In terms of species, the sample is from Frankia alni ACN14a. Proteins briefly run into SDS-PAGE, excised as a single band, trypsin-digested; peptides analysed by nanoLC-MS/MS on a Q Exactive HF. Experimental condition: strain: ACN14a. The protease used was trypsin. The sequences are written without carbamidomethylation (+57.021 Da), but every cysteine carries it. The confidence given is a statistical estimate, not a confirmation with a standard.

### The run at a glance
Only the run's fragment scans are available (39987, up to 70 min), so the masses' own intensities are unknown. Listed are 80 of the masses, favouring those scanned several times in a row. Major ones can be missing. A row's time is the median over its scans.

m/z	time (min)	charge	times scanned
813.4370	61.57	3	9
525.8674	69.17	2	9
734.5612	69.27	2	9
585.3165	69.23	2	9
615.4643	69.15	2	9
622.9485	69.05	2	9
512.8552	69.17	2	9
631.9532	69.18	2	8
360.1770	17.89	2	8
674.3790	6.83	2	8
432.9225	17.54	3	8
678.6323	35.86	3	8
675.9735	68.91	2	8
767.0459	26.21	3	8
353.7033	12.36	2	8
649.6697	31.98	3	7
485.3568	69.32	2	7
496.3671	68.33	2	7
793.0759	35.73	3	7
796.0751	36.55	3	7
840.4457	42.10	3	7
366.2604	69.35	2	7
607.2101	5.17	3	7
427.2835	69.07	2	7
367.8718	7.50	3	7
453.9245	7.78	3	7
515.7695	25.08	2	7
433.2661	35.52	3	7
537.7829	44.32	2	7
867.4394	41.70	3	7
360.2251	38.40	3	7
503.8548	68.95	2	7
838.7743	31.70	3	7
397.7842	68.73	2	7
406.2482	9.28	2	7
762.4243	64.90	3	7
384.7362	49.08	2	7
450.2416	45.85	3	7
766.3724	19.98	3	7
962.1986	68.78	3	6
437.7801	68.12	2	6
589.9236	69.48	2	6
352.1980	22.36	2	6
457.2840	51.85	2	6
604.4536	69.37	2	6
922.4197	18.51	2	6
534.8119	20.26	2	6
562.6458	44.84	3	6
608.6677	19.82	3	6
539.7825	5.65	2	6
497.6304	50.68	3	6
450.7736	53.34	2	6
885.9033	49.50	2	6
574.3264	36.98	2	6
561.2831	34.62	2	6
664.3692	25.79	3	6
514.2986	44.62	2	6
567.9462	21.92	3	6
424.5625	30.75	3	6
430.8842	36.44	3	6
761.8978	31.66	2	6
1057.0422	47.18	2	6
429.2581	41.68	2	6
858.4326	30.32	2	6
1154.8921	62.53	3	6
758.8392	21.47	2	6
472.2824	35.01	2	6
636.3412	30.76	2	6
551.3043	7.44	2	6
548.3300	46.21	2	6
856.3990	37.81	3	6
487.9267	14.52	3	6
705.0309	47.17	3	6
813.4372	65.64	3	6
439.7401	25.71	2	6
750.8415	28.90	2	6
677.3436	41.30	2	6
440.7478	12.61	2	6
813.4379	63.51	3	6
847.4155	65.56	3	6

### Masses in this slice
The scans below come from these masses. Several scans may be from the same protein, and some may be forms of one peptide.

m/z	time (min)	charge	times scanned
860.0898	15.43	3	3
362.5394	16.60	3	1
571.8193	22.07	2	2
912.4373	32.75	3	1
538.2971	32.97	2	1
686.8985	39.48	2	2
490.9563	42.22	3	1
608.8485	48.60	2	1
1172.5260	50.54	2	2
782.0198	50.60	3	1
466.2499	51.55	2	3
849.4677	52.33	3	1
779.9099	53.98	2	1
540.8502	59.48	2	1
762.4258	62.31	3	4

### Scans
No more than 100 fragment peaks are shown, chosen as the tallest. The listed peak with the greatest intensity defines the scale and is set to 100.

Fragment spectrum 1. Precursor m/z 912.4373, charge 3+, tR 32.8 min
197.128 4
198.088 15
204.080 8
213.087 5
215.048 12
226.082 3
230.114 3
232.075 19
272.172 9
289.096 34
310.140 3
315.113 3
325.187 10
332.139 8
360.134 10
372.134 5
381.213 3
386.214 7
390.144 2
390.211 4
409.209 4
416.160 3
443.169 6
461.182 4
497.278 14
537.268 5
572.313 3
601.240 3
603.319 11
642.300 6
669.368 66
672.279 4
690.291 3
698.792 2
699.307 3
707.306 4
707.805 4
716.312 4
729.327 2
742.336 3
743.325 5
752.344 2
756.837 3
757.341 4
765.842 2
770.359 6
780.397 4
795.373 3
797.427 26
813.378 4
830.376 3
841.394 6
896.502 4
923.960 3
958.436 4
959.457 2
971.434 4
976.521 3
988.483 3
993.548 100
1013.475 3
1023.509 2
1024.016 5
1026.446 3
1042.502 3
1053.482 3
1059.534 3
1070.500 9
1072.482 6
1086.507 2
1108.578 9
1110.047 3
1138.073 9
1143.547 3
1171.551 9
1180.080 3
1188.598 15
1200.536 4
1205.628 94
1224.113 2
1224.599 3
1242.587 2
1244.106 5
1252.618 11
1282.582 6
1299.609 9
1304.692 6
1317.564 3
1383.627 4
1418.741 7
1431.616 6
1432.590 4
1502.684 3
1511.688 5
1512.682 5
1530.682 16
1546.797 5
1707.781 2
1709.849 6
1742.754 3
Candidates: {"ACGATGTAAGAHYQNVPDPVQPSVNPR": "99%"}
Marked peaks: 993.548 = y9, 1205.628 = y11, 669.368 = y6, 289.096 = b3, 797.427 = y7, 232.075 = b2, 1530.682 = b16, 1188.598 = y23^2, 497.278 = y9^2, 603.319 = y11^2, 1252.618 = y25^2, 360.134 = b4, 325.187 = int(PVQ), 1138.073 = y22^2, 272.172 = y2, 1108.578 = y10, 332.139 = a4, 204.080 = a2, 386.214 = y3, 1418.741 = y13, 1431.616 = b15, 1304.692 = y12, 443.169 = b5-H2O, 1709.849 = y15, 743.325 = b9-H2O, 537.268 = int(PDPVQ), 1512.682 = b16-H2O, 1546.797 = y14, 213.087 = int(PD), 1244.106 = y25-NH3^2, 1024.016 = y19^2 isotope, 707.805 = b15-NH3^2, 672.279 = b8-H2O, 780.397 = y7-NH3, 197.128 = int(VP), 390.211 = y7-H2O^2, 716.312 = b15^2, 707.306 = b15-H2O^2, 896.502 = y8, 757.341 = b16-H2O^2 isotope, 461.182 = b5, 409.209 = int(VPDP), 601.240 = b7-H2O, 1742.754 = b18, 1026.446 = b12, 230.114 = int(GAT), 310.140 = int(PDP), 756.837 = b16-H2O^2, 923.960 = y16^2, 1502.684 = a16, 1180.080 = y23-NH3^2, 572.313 = y5, 1317.564 = b14, 976.521 = y9-NH3, 690.291 = b8, 390.144 = int(CGAT), 1023.509 = y19^2, 1224.113 = y24^2, 765.842 = b16^2

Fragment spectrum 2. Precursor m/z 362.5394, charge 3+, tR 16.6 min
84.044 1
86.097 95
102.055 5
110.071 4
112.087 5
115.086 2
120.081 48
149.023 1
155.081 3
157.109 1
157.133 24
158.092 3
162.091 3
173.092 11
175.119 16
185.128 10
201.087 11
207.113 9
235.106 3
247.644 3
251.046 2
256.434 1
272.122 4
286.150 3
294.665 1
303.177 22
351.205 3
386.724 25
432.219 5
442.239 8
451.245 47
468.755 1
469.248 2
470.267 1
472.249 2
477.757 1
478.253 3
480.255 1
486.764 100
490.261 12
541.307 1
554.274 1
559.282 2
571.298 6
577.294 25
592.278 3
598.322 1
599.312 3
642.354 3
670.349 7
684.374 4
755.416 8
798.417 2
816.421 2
Candidates: {"LAEALREQR": "99%"}
Marked peaks: 486.764 = y8^2, 86.097 = Imm-L/I, 451.245 = y7^2, 386.724 = y6^2, 157.133 = a2, 303.177 = y2, 175.119 = y1, 201.087 = int(AE), 173.092 = int(AE-CO), 185.128 = b2, 442.239 = y7-H2O^2, 755.416 = y6-NH3, 571.298 = y4-NH3, 112.087 = Imm-R-NH3, 102.055 = Imm-E, 432.219 = y3, 684.374 = y5-NH3, 272.122 = int(AEA), 286.150 = y2-NH3, 158.092 = y1-NH3, 351.205 = y5^2, 478.253 = y8-NH3^2, 84.044 = Imm-E-H2O, 294.665 = y4^2, 477.757 = y8-H2O^2, 157.109 = y1-H2O

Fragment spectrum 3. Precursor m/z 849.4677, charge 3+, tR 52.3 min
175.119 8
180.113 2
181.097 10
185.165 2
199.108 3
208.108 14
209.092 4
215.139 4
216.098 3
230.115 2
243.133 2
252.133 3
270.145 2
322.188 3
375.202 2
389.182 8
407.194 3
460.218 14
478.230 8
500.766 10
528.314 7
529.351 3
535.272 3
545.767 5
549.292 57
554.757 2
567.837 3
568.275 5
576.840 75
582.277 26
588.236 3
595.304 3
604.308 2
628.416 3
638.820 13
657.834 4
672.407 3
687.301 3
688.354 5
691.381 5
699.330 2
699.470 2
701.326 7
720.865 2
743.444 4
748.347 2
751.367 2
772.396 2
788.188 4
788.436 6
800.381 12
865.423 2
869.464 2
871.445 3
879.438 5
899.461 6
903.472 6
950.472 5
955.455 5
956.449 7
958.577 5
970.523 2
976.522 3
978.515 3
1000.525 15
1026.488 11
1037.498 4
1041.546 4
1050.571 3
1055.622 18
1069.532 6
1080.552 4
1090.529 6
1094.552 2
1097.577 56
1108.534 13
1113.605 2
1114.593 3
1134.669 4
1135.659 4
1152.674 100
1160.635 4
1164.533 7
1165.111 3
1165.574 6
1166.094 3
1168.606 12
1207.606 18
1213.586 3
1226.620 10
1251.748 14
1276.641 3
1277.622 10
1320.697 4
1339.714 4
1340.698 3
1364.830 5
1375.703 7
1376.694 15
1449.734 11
Candidates: {"QPPTAVTYDAHLVPPGTTAVALAVR with an M+1 precursor": "90%"}
Marked peaks: 1152.674 = y12, 576.840 = y12^2, 582.277 = b11-H2O^2, 1055.622 = y11, 1000.525 = b20-NH3^2, 1376.694 = b13-NH3, 1251.748 = y13, 208.108 = b2-H2O, 638.820 = b12-H2O^2, 1026.488 = b10-H2O, 1277.622 = b12-NH3, 181.097 = int(PT-H2O), 478.230 = b5-NH3, 175.119 = y1, 956.449 = b9-NH3, 528.314 = y11^2, 1375.703 = b13-H2O, 1164.533 = b11-NH3, 688.354 = b13-H2O^2, 955.455 = b9-H2O, 958.577 = y10, 950.472 = b19-H2O^2, 1364.830 = y14, 1160.635 = y23^2, 1135.659 = y12-NH3, 209.092 = b2-NH3, 1134.669 = y12-H2O, 252.133 = int(PPG), 529.351 = y5, 1276.641 = b12-H2O, 567.837 = y12-H2O^2, 199.108 = int(PT), 628.416 = y6, 976.522 = y19^2, 407.194 = b4-NH3, 322.188 = int(AHL), 270.145 = int(PTA)

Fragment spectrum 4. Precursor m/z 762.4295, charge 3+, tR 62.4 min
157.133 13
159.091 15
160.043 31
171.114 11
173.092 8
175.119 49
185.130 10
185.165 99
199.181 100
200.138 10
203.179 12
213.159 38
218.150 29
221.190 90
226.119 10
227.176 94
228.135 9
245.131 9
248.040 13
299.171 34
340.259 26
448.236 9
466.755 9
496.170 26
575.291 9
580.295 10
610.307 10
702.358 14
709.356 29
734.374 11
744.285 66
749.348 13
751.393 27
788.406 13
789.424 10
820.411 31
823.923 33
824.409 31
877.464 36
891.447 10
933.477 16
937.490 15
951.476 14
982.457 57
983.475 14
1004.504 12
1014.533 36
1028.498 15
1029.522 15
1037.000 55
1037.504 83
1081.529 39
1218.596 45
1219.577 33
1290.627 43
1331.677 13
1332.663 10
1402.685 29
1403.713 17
Candidates: no peptide assigned

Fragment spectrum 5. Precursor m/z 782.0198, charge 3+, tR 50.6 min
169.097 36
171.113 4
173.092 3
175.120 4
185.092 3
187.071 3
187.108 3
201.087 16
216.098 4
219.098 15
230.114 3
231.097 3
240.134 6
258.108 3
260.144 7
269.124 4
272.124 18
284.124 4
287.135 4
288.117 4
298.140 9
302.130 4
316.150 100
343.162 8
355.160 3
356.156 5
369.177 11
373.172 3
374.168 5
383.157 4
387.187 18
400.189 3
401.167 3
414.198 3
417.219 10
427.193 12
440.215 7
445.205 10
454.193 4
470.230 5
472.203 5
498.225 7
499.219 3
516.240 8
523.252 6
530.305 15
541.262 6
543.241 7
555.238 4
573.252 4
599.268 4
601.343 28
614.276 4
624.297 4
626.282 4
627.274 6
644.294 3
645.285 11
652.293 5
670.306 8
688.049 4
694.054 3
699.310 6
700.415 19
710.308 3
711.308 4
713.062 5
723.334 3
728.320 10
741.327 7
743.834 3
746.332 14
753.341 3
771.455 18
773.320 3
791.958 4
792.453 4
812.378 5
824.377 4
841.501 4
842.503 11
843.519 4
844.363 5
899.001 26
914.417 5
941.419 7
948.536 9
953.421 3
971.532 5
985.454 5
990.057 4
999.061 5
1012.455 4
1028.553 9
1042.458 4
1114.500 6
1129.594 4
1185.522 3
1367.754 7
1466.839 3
Candidates: {"ASQSAAETPAAEATEAAEAAEAPAE": "99%"}
Marked peaks: 316.150 = y3, 387.187 = y4, 272.124 = int(AAE), 201.087 = y2-H2O, 219.098 = y2, 746.332 = b8, 427.193 = b5-H2O, 645.285 = b7, 369.177 = y4-H2O, 728.320 = b8-H2O, 445.205 = b5, 298.140 = y3-H2O, 343.162 = int(AAEA), 516.240 = b6, 498.225 = b6-H2O, 440.215 = int(PAAEA), 240.134 = int(PAA), 627.274 = b7-H2O, 1114.500 = b12, 541.262 = int(PAAEAT), 374.168 = b4, 356.156 = b4-H2O, 914.417 = b10, 985.454 = b11, 269.124 = b3-H2O, 287.135 = b3, 499.219 = b6-NH3, 373.172 = int(AAET), 401.167 = int(EAAE), 230.114 = int(SAA)

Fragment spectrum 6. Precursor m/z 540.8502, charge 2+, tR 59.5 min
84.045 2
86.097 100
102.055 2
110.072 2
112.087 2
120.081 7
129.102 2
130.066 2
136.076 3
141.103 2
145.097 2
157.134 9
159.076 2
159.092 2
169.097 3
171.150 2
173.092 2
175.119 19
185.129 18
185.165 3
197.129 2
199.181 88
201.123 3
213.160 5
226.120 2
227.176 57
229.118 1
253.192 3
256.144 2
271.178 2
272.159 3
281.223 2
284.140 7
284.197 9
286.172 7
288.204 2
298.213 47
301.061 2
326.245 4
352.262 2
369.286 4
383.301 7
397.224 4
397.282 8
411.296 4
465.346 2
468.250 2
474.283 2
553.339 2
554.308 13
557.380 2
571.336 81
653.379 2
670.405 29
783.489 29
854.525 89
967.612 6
Candidates: {"LLALVPWLR": "99%"}
Marked peaks: 86.097 = Imm-L/I, 854.525 = y7, 199.181 = a2, 571.336 = y4, 227.176 = b2, 298.213 = b3, 670.405 = y5, 783.489 = y6, 175.119 = y1, 185.129 = int(LA), 554.308 = y4-NH3, 157.134 = int(LA-CO), 284.197 = int(ALV), 397.282 = int(LALV), 286.172 = y4^2, 284.140 = int(PW), 383.301 = a4, 967.612 = y8, 213.160 = int(LV), 411.296 = b4, 397.224 = int(PWL), 185.165 = int(LV-CO), 288.204 = y2, 159.092 = Imm-W, 256.144 = int(PW-CO), 112.087 = Imm-R-NH3, 474.283 = y3, 653.379 = y5-NH3, 197.129 = int(VP), 271.178 = y2-NH3

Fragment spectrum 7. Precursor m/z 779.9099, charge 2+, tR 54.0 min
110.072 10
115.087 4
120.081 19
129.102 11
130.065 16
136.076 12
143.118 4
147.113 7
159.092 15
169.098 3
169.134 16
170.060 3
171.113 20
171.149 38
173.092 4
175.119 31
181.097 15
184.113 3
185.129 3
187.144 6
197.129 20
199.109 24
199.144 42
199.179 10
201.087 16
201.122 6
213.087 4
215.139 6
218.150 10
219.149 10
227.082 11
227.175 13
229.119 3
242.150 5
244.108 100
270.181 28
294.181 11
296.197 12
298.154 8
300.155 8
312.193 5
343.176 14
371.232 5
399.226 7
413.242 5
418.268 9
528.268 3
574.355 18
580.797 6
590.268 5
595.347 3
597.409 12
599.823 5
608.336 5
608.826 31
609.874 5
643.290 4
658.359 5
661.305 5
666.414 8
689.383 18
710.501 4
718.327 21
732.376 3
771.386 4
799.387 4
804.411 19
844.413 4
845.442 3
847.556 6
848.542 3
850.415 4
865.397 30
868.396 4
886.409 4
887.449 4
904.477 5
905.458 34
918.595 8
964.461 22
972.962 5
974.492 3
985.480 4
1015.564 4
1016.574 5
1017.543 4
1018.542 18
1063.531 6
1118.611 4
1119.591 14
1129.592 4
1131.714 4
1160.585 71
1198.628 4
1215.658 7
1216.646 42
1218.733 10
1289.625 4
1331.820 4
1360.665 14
Candidates: {"VVAEPVVFGAWNDR": "90%"}
Marked peaks: 1160.585 = y10, 199.144 = b2, 171.149 = a2, 175.119 = y1, 865.397 = y7, 270.181 = b3, 964.461 = y8, 718.327 = y6, 120.081 = Imm-F, 159.092 = Imm-W, 1360.665 = y12, 296.197 = int(PVV), 300.155 = int(VAE), 399.226 = b4, 580.797 = y10^2, 1063.531 = y9, 590.268 = y4, 371.232 = a4, 661.305 = y5, 643.290 = y5-H2O, 1289.625 = y11, 771.386 = parent-NH3^2, 595.347 = b6

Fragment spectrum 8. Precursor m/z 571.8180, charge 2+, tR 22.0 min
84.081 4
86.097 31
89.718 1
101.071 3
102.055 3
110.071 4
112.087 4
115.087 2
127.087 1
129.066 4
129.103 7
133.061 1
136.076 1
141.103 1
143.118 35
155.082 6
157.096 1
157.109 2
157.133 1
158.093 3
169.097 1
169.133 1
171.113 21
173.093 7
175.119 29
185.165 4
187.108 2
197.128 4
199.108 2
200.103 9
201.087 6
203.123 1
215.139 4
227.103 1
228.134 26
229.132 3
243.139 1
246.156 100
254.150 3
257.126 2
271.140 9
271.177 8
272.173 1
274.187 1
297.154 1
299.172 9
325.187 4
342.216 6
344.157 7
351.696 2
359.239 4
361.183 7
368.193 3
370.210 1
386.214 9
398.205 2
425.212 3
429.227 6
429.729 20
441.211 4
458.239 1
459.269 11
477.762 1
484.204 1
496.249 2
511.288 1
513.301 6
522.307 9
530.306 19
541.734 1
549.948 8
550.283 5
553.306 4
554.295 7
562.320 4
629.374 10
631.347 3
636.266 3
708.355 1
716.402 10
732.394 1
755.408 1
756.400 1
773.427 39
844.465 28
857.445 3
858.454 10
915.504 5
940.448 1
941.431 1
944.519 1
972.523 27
Candidates: {"AVGAAGSVAGQVR": "99%"}
Marked peaks: 773.427 = y8, 143.118 = a2, 175.119 = y1, 844.465 = y9, 972.523 = y11, 228.134 = b3, 171.113 = b2, 530.306 = y5, 459.269 = y4, 716.402 = y7, 629.374 = y6, 200.103 = int(GAA), 299.172 = b4, 271.177 = a4, 129.103 = int(VG-CO), 342.216 = a5, 915.504 = y10, 112.087 = Imm-R-NH3, 129.066 = int(GA), 158.093 = y1-NH3, 101.071 = Imm-Q, 157.109 = y1-H2O, 187.108 = int(SV), 496.249 = b7-H2O, 257.126 = int(AGQ), 370.210 = b5, 477.762 = y11-H2O^2, 274.187 = y2, 169.097 = int(SV-H2O), 756.400 = y8-NH3, 157.096 = int(VG)

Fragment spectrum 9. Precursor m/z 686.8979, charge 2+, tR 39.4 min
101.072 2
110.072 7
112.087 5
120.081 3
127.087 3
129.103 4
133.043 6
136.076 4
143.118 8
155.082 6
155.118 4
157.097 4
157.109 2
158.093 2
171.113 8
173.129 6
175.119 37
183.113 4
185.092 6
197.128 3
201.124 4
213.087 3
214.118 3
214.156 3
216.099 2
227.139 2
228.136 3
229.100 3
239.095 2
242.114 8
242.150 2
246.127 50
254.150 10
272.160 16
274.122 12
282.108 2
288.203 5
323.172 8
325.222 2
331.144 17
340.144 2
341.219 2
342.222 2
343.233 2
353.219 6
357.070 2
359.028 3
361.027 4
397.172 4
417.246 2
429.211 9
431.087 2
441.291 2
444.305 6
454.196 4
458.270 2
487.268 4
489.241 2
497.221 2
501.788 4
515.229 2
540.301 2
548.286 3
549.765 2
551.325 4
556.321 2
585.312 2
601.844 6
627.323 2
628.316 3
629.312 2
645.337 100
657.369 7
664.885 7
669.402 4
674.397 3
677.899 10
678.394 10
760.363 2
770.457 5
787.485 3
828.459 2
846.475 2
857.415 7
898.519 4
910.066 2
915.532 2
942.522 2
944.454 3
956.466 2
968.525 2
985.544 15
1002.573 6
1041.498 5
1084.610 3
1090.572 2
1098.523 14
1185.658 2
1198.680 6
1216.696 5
Candidates: {"GLTVSQLTELRR": "99%"}
Marked peaks: 175.119 = y1, 272.160 = b3, 985.544 = y8-NH3, 678.394 = parent-NH3^2, 254.150 = b3-H2O, 677.899 = parent-H2O^2, 171.113 = b2, 143.118 = a2, 657.369 = y5-NH3, 1198.680 = b11, 601.844 = y10^2, 444.305 = y3, 353.219 = b4-H2O, 1002.573 = y8, 112.087 = Imm-R-NH3, 770.457 = y6-NH3, 551.325 = y9^2, 898.519 = y7-NH3, 501.788 = y8^2, 674.397 = y5, 787.485 = y6, 1084.610 = y9-NH3, 1185.658 = y10-NH3, 158.093 = y1-NH3, 556.321 = y4-NH3, 101.072 = Imm-Q, 157.109 = y1-H2O, 915.532 = y7

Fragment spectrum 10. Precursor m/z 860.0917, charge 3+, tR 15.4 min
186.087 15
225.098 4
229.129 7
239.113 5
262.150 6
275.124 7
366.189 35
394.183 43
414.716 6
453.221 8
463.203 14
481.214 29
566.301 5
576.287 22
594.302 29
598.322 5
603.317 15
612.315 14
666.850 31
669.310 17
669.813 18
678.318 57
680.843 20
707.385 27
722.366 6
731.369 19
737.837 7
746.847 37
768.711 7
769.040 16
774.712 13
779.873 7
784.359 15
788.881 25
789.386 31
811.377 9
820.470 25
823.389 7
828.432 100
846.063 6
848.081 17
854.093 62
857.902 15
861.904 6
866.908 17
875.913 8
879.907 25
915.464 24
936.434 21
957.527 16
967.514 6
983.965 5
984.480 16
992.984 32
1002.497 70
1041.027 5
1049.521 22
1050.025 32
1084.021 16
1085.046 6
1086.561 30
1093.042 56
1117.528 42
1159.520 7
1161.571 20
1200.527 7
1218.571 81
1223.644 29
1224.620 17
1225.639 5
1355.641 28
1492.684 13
Candidates: {"AGGAHSIILHEHHTDSSPGAAGTAGAR": "99%"}
Marked peaks: 828.432 = y10, 1218.571 = y14, 1002.497 = y12, 854.093 = parent-H2O^3, 678.318 = y15^2, 1093.042 = y22^2, 394.183 = b5, 1117.528 = y13, 746.847 = y16^2, 366.189 = y9^2, 992.984 = y20^2, 1050.025 = y21^2 isotope, 789.386 = b15^2 isotope, 1086.561 = b11, 594.302 = b7, 481.214 = b6, 1223.644 = b12, 1355.641 = y15, 707.385 = b8, 788.881 = b15^2, 879.907 = y18^2, 820.470 = b9, 915.464 = y11, 1049.521 = y21^2, 576.287 = b7-H2O, 936.434 = y19^2, 680.843 = b13^2, 1161.571 = y23^2, 731.369 = y9, 669.813 = y15-NH3^2, 866.908 = b17-H2O^2, 669.310 = y15-H2O^2, 957.527 = b10, 984.480 = y12-H2O, 1084.021 = y22-H2O^2, 186.087 = b3, 603.317 = y7, 463.203 = b6-H2O, 612.315 = b12^2, 1492.684 = y16, 811.377 = y17^2, 875.913 = b17^2, 453.221 = a6, 229.129 = y2-NH3, 737.837 = y16-H2O^2, 275.124 = int(HH), 823.389 = b16-H2O^2, 779.873 = b15-H2O^2, 722.366 = b14-H2O^2, 414.716 = y10^2, 1041.027 = y21-NH3^2, 239.113 = b4-H2O, 983.965 = y20-H2O^2, 566.301 = a7, 225.098 = int(HS)

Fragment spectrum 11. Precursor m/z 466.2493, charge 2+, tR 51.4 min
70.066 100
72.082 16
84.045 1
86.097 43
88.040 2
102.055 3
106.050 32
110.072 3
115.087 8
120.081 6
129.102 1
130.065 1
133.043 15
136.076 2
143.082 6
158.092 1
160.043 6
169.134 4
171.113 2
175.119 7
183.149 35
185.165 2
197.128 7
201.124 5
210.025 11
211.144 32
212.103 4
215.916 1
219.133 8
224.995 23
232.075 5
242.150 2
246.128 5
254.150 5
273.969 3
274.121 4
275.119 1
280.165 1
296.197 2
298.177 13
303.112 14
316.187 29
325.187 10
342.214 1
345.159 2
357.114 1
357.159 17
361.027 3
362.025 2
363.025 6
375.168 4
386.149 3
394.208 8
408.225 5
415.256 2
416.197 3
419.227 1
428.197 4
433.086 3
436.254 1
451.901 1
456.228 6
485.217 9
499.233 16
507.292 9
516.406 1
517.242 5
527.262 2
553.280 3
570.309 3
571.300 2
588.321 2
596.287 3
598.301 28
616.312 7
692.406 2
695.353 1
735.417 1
Candidates: {"AACLTVPLS": "99%"}
Marked peaks: 70.066 = Imm-P, 86.097 = Imm-L/I, 183.149 = int(PL-CO), 211.144 = int(PL), 106.050 = y1, 316.187 = y3, 598.301 = b6-H2O, 357.159 = int(CLT-H2O), 499.233 = b5-H2O, 72.082 = Imm-V, 133.043 = Imm-C(cam), 303.112 = b3, 298.177 = y3-H2O, 115.087 = a2, 219.133 = y2, 616.312 = b6, 197.128 = int(VP), 143.082 = b2, 517.242 = b5, 232.075 = int(AC), 246.128 = int(CL-CO), 201.124 = y2-H2O, 274.121 = int(CL), 169.134 = int(VP-CO), 375.168 = int(CLT), 416.197 = b4, 88.040 = y1-H2O, 588.321 = a6, 415.256 = y4, 345.159 = int(ACL), 695.353 = b7-H2O, 275.119 = a3

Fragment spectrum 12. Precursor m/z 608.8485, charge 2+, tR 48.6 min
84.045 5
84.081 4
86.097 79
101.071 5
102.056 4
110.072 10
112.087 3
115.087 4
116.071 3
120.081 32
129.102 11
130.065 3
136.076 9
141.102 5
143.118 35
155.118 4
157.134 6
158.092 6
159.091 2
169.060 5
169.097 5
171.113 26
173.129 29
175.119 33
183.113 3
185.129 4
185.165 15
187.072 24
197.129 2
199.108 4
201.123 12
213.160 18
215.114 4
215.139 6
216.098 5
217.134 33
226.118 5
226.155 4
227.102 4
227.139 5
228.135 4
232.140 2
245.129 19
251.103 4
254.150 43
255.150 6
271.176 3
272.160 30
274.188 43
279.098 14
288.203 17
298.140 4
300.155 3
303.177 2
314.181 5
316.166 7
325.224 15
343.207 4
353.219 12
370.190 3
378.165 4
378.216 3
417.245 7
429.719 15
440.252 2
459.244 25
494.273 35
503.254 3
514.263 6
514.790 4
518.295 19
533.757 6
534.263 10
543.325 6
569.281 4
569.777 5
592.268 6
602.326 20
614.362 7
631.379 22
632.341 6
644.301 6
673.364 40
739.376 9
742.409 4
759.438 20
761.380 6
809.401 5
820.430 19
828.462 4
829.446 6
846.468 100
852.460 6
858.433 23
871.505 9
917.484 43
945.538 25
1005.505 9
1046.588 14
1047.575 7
Against scan 9, the neutral mass is about 156.10 Da lighter. Recurring here: that scan's b2, b3 and y1. Shifted by that mass: scan 9's y3 to 288.203 (y2 here), y5 to 518.295 (y4 here), y6 to 631.379 (y5 here), y7 to 759.438 (y6 here), y8 to 846.468 (y7 here).
Candidates: {"GLTVSQLTELR": "99%"}
Marked peaks: 846.468 = y7, 86.097 = Imm-L/I, 254.150 = b3-H2O, 143.118 = a2, 175.119 = y1, 272.160 = b3, 173.129 = int(TV-CO), 171.113 = b2, 945.538 = y8, 631.379 = y5, 759.438 = y6, 518.295 = y4, 288.203 = y2, 1046.588 = y9, 201.123 = int(TV), 353.219 = b4-H2O, 417.245 = y3, 158.092 = y1-NH3, 215.139 = int(LT), 829.446 = y7-NH3, 216.098 = int(SQ), 84.045 = Imm-E-H2O, 101.071 = Imm-Q, 514.790 = y9-H2O^2, 742.409 = y6-NH3, 102.056 = Imm-E, 828.462 = y7-H2O, 271.176 = y2-NH3, 112.087 = Imm-R-NH3, 183.113 = int(TV-H2O), 440.252 = b5-H2O, 197.129 = int(LT-H2O)
Further peaks fit a co-eluting peptide: IVFPELSEQR [z=2] - 213.160 = b2, 303.177 = y2, 632.341 = y5, 761.380 = y6, 858.433 = y7, 1005.505 = y8

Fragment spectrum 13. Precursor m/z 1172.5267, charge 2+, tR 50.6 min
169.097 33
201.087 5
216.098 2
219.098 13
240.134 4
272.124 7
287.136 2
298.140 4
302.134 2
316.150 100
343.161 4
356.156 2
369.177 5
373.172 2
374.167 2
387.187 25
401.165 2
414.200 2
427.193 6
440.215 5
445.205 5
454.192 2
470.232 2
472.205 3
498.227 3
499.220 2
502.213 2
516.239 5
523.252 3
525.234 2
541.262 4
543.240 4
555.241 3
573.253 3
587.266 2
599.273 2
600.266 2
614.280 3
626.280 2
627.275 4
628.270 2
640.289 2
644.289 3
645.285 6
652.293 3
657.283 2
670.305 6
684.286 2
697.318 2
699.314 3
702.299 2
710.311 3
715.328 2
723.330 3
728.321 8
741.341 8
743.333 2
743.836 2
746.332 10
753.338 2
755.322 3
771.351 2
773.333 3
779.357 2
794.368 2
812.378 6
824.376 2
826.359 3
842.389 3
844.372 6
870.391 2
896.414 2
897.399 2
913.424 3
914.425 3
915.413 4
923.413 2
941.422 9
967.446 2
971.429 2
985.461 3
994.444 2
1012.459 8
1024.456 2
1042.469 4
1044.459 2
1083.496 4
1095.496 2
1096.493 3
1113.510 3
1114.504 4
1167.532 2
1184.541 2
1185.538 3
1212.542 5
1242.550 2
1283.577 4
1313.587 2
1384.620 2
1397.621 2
The same neutral mass as scan 5, in a different charge state and at about the same time. Recurring here: scan 5's b7, b8, b10, b11, b12, y2, y3 and y4.
Candidates: {"ASQSAAETPAAEATEAAEAAEAPAE": "98%"}
Marked peaks: 316.150 = y3, 169.097 = int(PA), 387.187 = y4, 219.098 = y2, 746.332 = b8, 728.321 = b8-H2O, 272.124 = int(AAE), 645.285 = b7, 427.193 = b5-H2O, 201.087 = y2-H2O, 1212.542 = y13-H2O, 369.177 = y4-H2O, 516.239 = b6, 445.205 = b5, 440.215 = int(PAAEA), 240.134 = int(PAA), 1114.504 = b12, 343.161 = int(AAEA), 627.275 = b7-H2O, 541.262 = int(PAAEAT), 298.140 = y3-H2O, 498.227 = b6-H2O, 1185.538 = b13, 985.461 = b11, 826.359 = b9-NH3, 914.425 = b10, 1096.493 = b12-H2O, 356.156 = b4-H2O, 897.399 = b10-NH3, 1167.532 = b13-H2O, 374.167 = b4, 967.446 = b11-H2O, 896.414 = b10-H2O, 1397.621 = b15-H2O, 499.220 = b6-NH3, 216.098 = int(SQ), 401.165 = int(EAAE), 373.172 = int(AAET), 287.136 = b3, 302.134 = int(AET), 640.289 = y7-H2O, 587.266 = y6

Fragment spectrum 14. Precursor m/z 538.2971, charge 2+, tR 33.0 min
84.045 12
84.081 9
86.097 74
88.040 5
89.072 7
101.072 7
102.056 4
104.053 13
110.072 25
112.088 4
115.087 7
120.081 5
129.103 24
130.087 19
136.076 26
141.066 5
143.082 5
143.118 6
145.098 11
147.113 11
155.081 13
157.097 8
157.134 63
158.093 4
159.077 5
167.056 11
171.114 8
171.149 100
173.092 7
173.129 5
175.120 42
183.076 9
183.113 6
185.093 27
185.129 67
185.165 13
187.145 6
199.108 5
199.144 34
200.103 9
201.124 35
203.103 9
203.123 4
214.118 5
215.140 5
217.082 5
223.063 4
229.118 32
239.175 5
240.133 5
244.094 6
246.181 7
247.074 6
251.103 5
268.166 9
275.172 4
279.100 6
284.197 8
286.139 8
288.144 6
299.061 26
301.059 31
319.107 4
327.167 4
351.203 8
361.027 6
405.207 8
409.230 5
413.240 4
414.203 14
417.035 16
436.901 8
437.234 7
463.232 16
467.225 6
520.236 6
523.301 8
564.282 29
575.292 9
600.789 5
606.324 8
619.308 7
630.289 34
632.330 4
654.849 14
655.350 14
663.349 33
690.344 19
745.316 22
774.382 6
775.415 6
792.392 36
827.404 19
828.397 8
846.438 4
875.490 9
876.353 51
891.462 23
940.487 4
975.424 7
Candidates: {"ALVEVTGCVK": "99%"}
Marked peaks: 86.097 = Imm-L/I, 185.129 = b2, 157.134 = a2, 792.392 = y7, 663.349 = y6, 564.282 = y5, 129.103 = y1-H2O, 891.462 = y8, 130.087 = y1-NH3, 463.232 = y4, 84.045 = Imm-E-H2O, 147.113 = y1, 84.081 = Imm-K-NH3, 284.197 = b3, 437.234 = y8-H2O^2, 246.181 = y2, 774.382 = y7-H2O, 319.107 = int(TGC), 413.240 = b4, 102.056 = Imm-E
Further peaks fit a co-eluting peptide: TTTPGLTIHAVDTER [z=3] - 175.120 = y1, 203.103 = b2, 405.207 = y3, 520.236 = y4, 619.308 = y5, 690.344 = y6, 827.404 = y7, 940.487 = y8

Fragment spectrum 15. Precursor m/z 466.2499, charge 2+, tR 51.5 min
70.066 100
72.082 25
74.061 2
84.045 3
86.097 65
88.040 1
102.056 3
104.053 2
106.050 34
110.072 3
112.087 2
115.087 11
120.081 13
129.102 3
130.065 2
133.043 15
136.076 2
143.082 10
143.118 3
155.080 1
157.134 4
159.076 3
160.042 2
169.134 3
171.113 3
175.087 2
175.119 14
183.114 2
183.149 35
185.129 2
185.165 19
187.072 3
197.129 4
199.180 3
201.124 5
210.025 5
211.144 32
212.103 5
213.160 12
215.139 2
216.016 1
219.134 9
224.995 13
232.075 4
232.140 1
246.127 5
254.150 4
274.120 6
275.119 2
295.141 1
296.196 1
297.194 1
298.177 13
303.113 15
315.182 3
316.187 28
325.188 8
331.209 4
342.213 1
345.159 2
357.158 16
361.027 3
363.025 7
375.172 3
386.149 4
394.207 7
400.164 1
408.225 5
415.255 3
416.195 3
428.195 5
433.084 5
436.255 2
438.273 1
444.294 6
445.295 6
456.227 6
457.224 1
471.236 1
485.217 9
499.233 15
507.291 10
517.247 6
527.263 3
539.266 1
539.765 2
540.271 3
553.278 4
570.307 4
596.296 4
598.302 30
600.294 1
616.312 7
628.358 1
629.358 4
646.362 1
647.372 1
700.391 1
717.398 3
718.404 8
Same precursor as scan 11 and at about the same time. Shared peaks include scan 11's b3, b4, b5, b6, y1, y2, y3 and y4.
Candidates: {"AACLTVPLS": "99%"}
Marked peaks: 70.066 = Imm-P, 86.097 = Imm-L/I, 183.149 = int(PL-CO), 106.050 = y1, 211.144 = int(PL), 598.302 = b6-H2O, 316.187 = y3, 72.082 = Imm-V, 357.158 = int(CLT-H2O), 303.113 = b3, 133.043 = Imm-C(cam), 499.233 = b5-H2O, 298.177 = y3-H2O, 115.087 = a2, 143.082 = b2, 219.134 = y2, 616.312 = b6, 517.247 = b5, 274.120 = int(CL), 201.124 = y2-H2O, 246.127 = int(CL-CO), 197.129 = int(VP), 232.075 = int(AC), 375.172 = int(CLT), 416.195 = b4, 415.255 = y4, 169.134 = int(VP-CO), 275.119 = a3, 74.061 = Imm-T, 345.159 = int(ACL), 215.139 = int(LT), 88.040 = y1-H2O

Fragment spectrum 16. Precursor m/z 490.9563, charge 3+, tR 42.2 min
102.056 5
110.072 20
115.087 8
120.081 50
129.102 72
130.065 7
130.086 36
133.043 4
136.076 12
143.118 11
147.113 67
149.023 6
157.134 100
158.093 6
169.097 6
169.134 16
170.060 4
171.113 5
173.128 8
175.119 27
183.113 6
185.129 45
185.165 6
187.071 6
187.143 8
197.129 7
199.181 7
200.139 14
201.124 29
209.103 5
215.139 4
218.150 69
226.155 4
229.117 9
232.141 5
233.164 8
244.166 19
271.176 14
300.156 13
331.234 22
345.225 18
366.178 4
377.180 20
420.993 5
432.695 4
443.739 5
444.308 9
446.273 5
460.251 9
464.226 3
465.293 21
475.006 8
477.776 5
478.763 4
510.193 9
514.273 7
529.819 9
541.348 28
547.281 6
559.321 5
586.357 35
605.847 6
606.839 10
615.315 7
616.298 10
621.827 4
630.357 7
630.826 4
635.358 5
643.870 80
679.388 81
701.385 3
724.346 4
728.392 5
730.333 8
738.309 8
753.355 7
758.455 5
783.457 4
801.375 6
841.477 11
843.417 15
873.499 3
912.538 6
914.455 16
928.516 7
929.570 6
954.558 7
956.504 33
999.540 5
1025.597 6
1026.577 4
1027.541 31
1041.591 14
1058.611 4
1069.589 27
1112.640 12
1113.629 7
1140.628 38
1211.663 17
Candidates: {"LADLESREILLAK": "99%"}
Marked peaks: 157.134 = a2, 679.388 = y12^2, 643.870 = y11^2, 129.102 = y1-H2O, 218.150 = y2, 147.113 = y1, 185.129 = b2, 1140.628 = b10, 130.086 = y1-NH3, 586.357 = y10^2, 1027.541 = b9, 201.124 = y2-NH3, 331.234 = y3, 465.293 = y8^2, 914.455 = b8, 200.139 = y2-H2O, 1041.591 = y9-NH3, 300.156 = b3, 229.117 = int(DL), 529.819 = y9^2, 514.273 = b9^2, 187.071 = int(AD), 929.570 = y8, 102.056 = Imm-E, 635.358 = y11-NH3^2, 1058.611 = y9

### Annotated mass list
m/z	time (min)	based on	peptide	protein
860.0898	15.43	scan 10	AGGAHSIILHEHHTDSSPGAAGTAGAR	Superoxide dismutase (Q0RBR0)
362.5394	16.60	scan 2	LAEALREQR	rplJ
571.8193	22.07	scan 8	AVGAAGSVAGQVR	Proteasome accessory factor C (Q0RLS9)
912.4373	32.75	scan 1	ACGATGTAAGAHYQNVPDPVQPSVNPR	Superoxide dismutase (Q0RBR0)
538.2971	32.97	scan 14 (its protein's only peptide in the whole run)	ALVEVTGCVK	HIT domain-containing protein (Q0RQW4) (rests on one peptide)
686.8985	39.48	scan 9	GLTVSQLTELRR	rplJ
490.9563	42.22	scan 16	LADLESREILLAK	rplJ
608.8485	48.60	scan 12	GLTVSQLTELR	rplJ
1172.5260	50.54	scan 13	ASQSAAETPAAEATEAAEAAEAPAE	rplJ
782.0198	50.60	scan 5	ASQSAAETPAAEATEAAEAAEAPAE	rplJ
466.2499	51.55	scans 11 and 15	AACLTVPLS	Superoxide dismutase (Q0RBR0)
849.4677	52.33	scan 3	QPPTAVTYDAHLVPPGTTAVALAVR with an M+1 precursor	Superoxide dismutase (Q0RBR0)
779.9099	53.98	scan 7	VVAEPVVFGAWNDR	Superoxide dismutase (Q0RBR0)
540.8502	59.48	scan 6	LLALVPWLR	Proteasome accessory factor C (Q0RLS9)
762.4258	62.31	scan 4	unlabelled	-

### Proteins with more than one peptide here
- Scans 1, 3, 7, 10, 11 and 15: 5 peptides of Superoxide dismutase (FRAAL6501, Q0RBR0). These scans cover residues 46-84, 111-137 and 169-204 of its 204 residues.
- Scans 2, 5, 9, 12, 13 and 16: 5 peptides of Large ribosomal subunit protein uL10 (rplJ, Q0RRT3). These scans cover residues 30-41, 123-135 and 161-194 of its 194 residues.
- Scans 6 and 8: 2 peptides of Proteasome accessory factor C (FRAAL2881, Q0RLS9). These scans cover residues 11-19 and 121-133 of its 330 residues.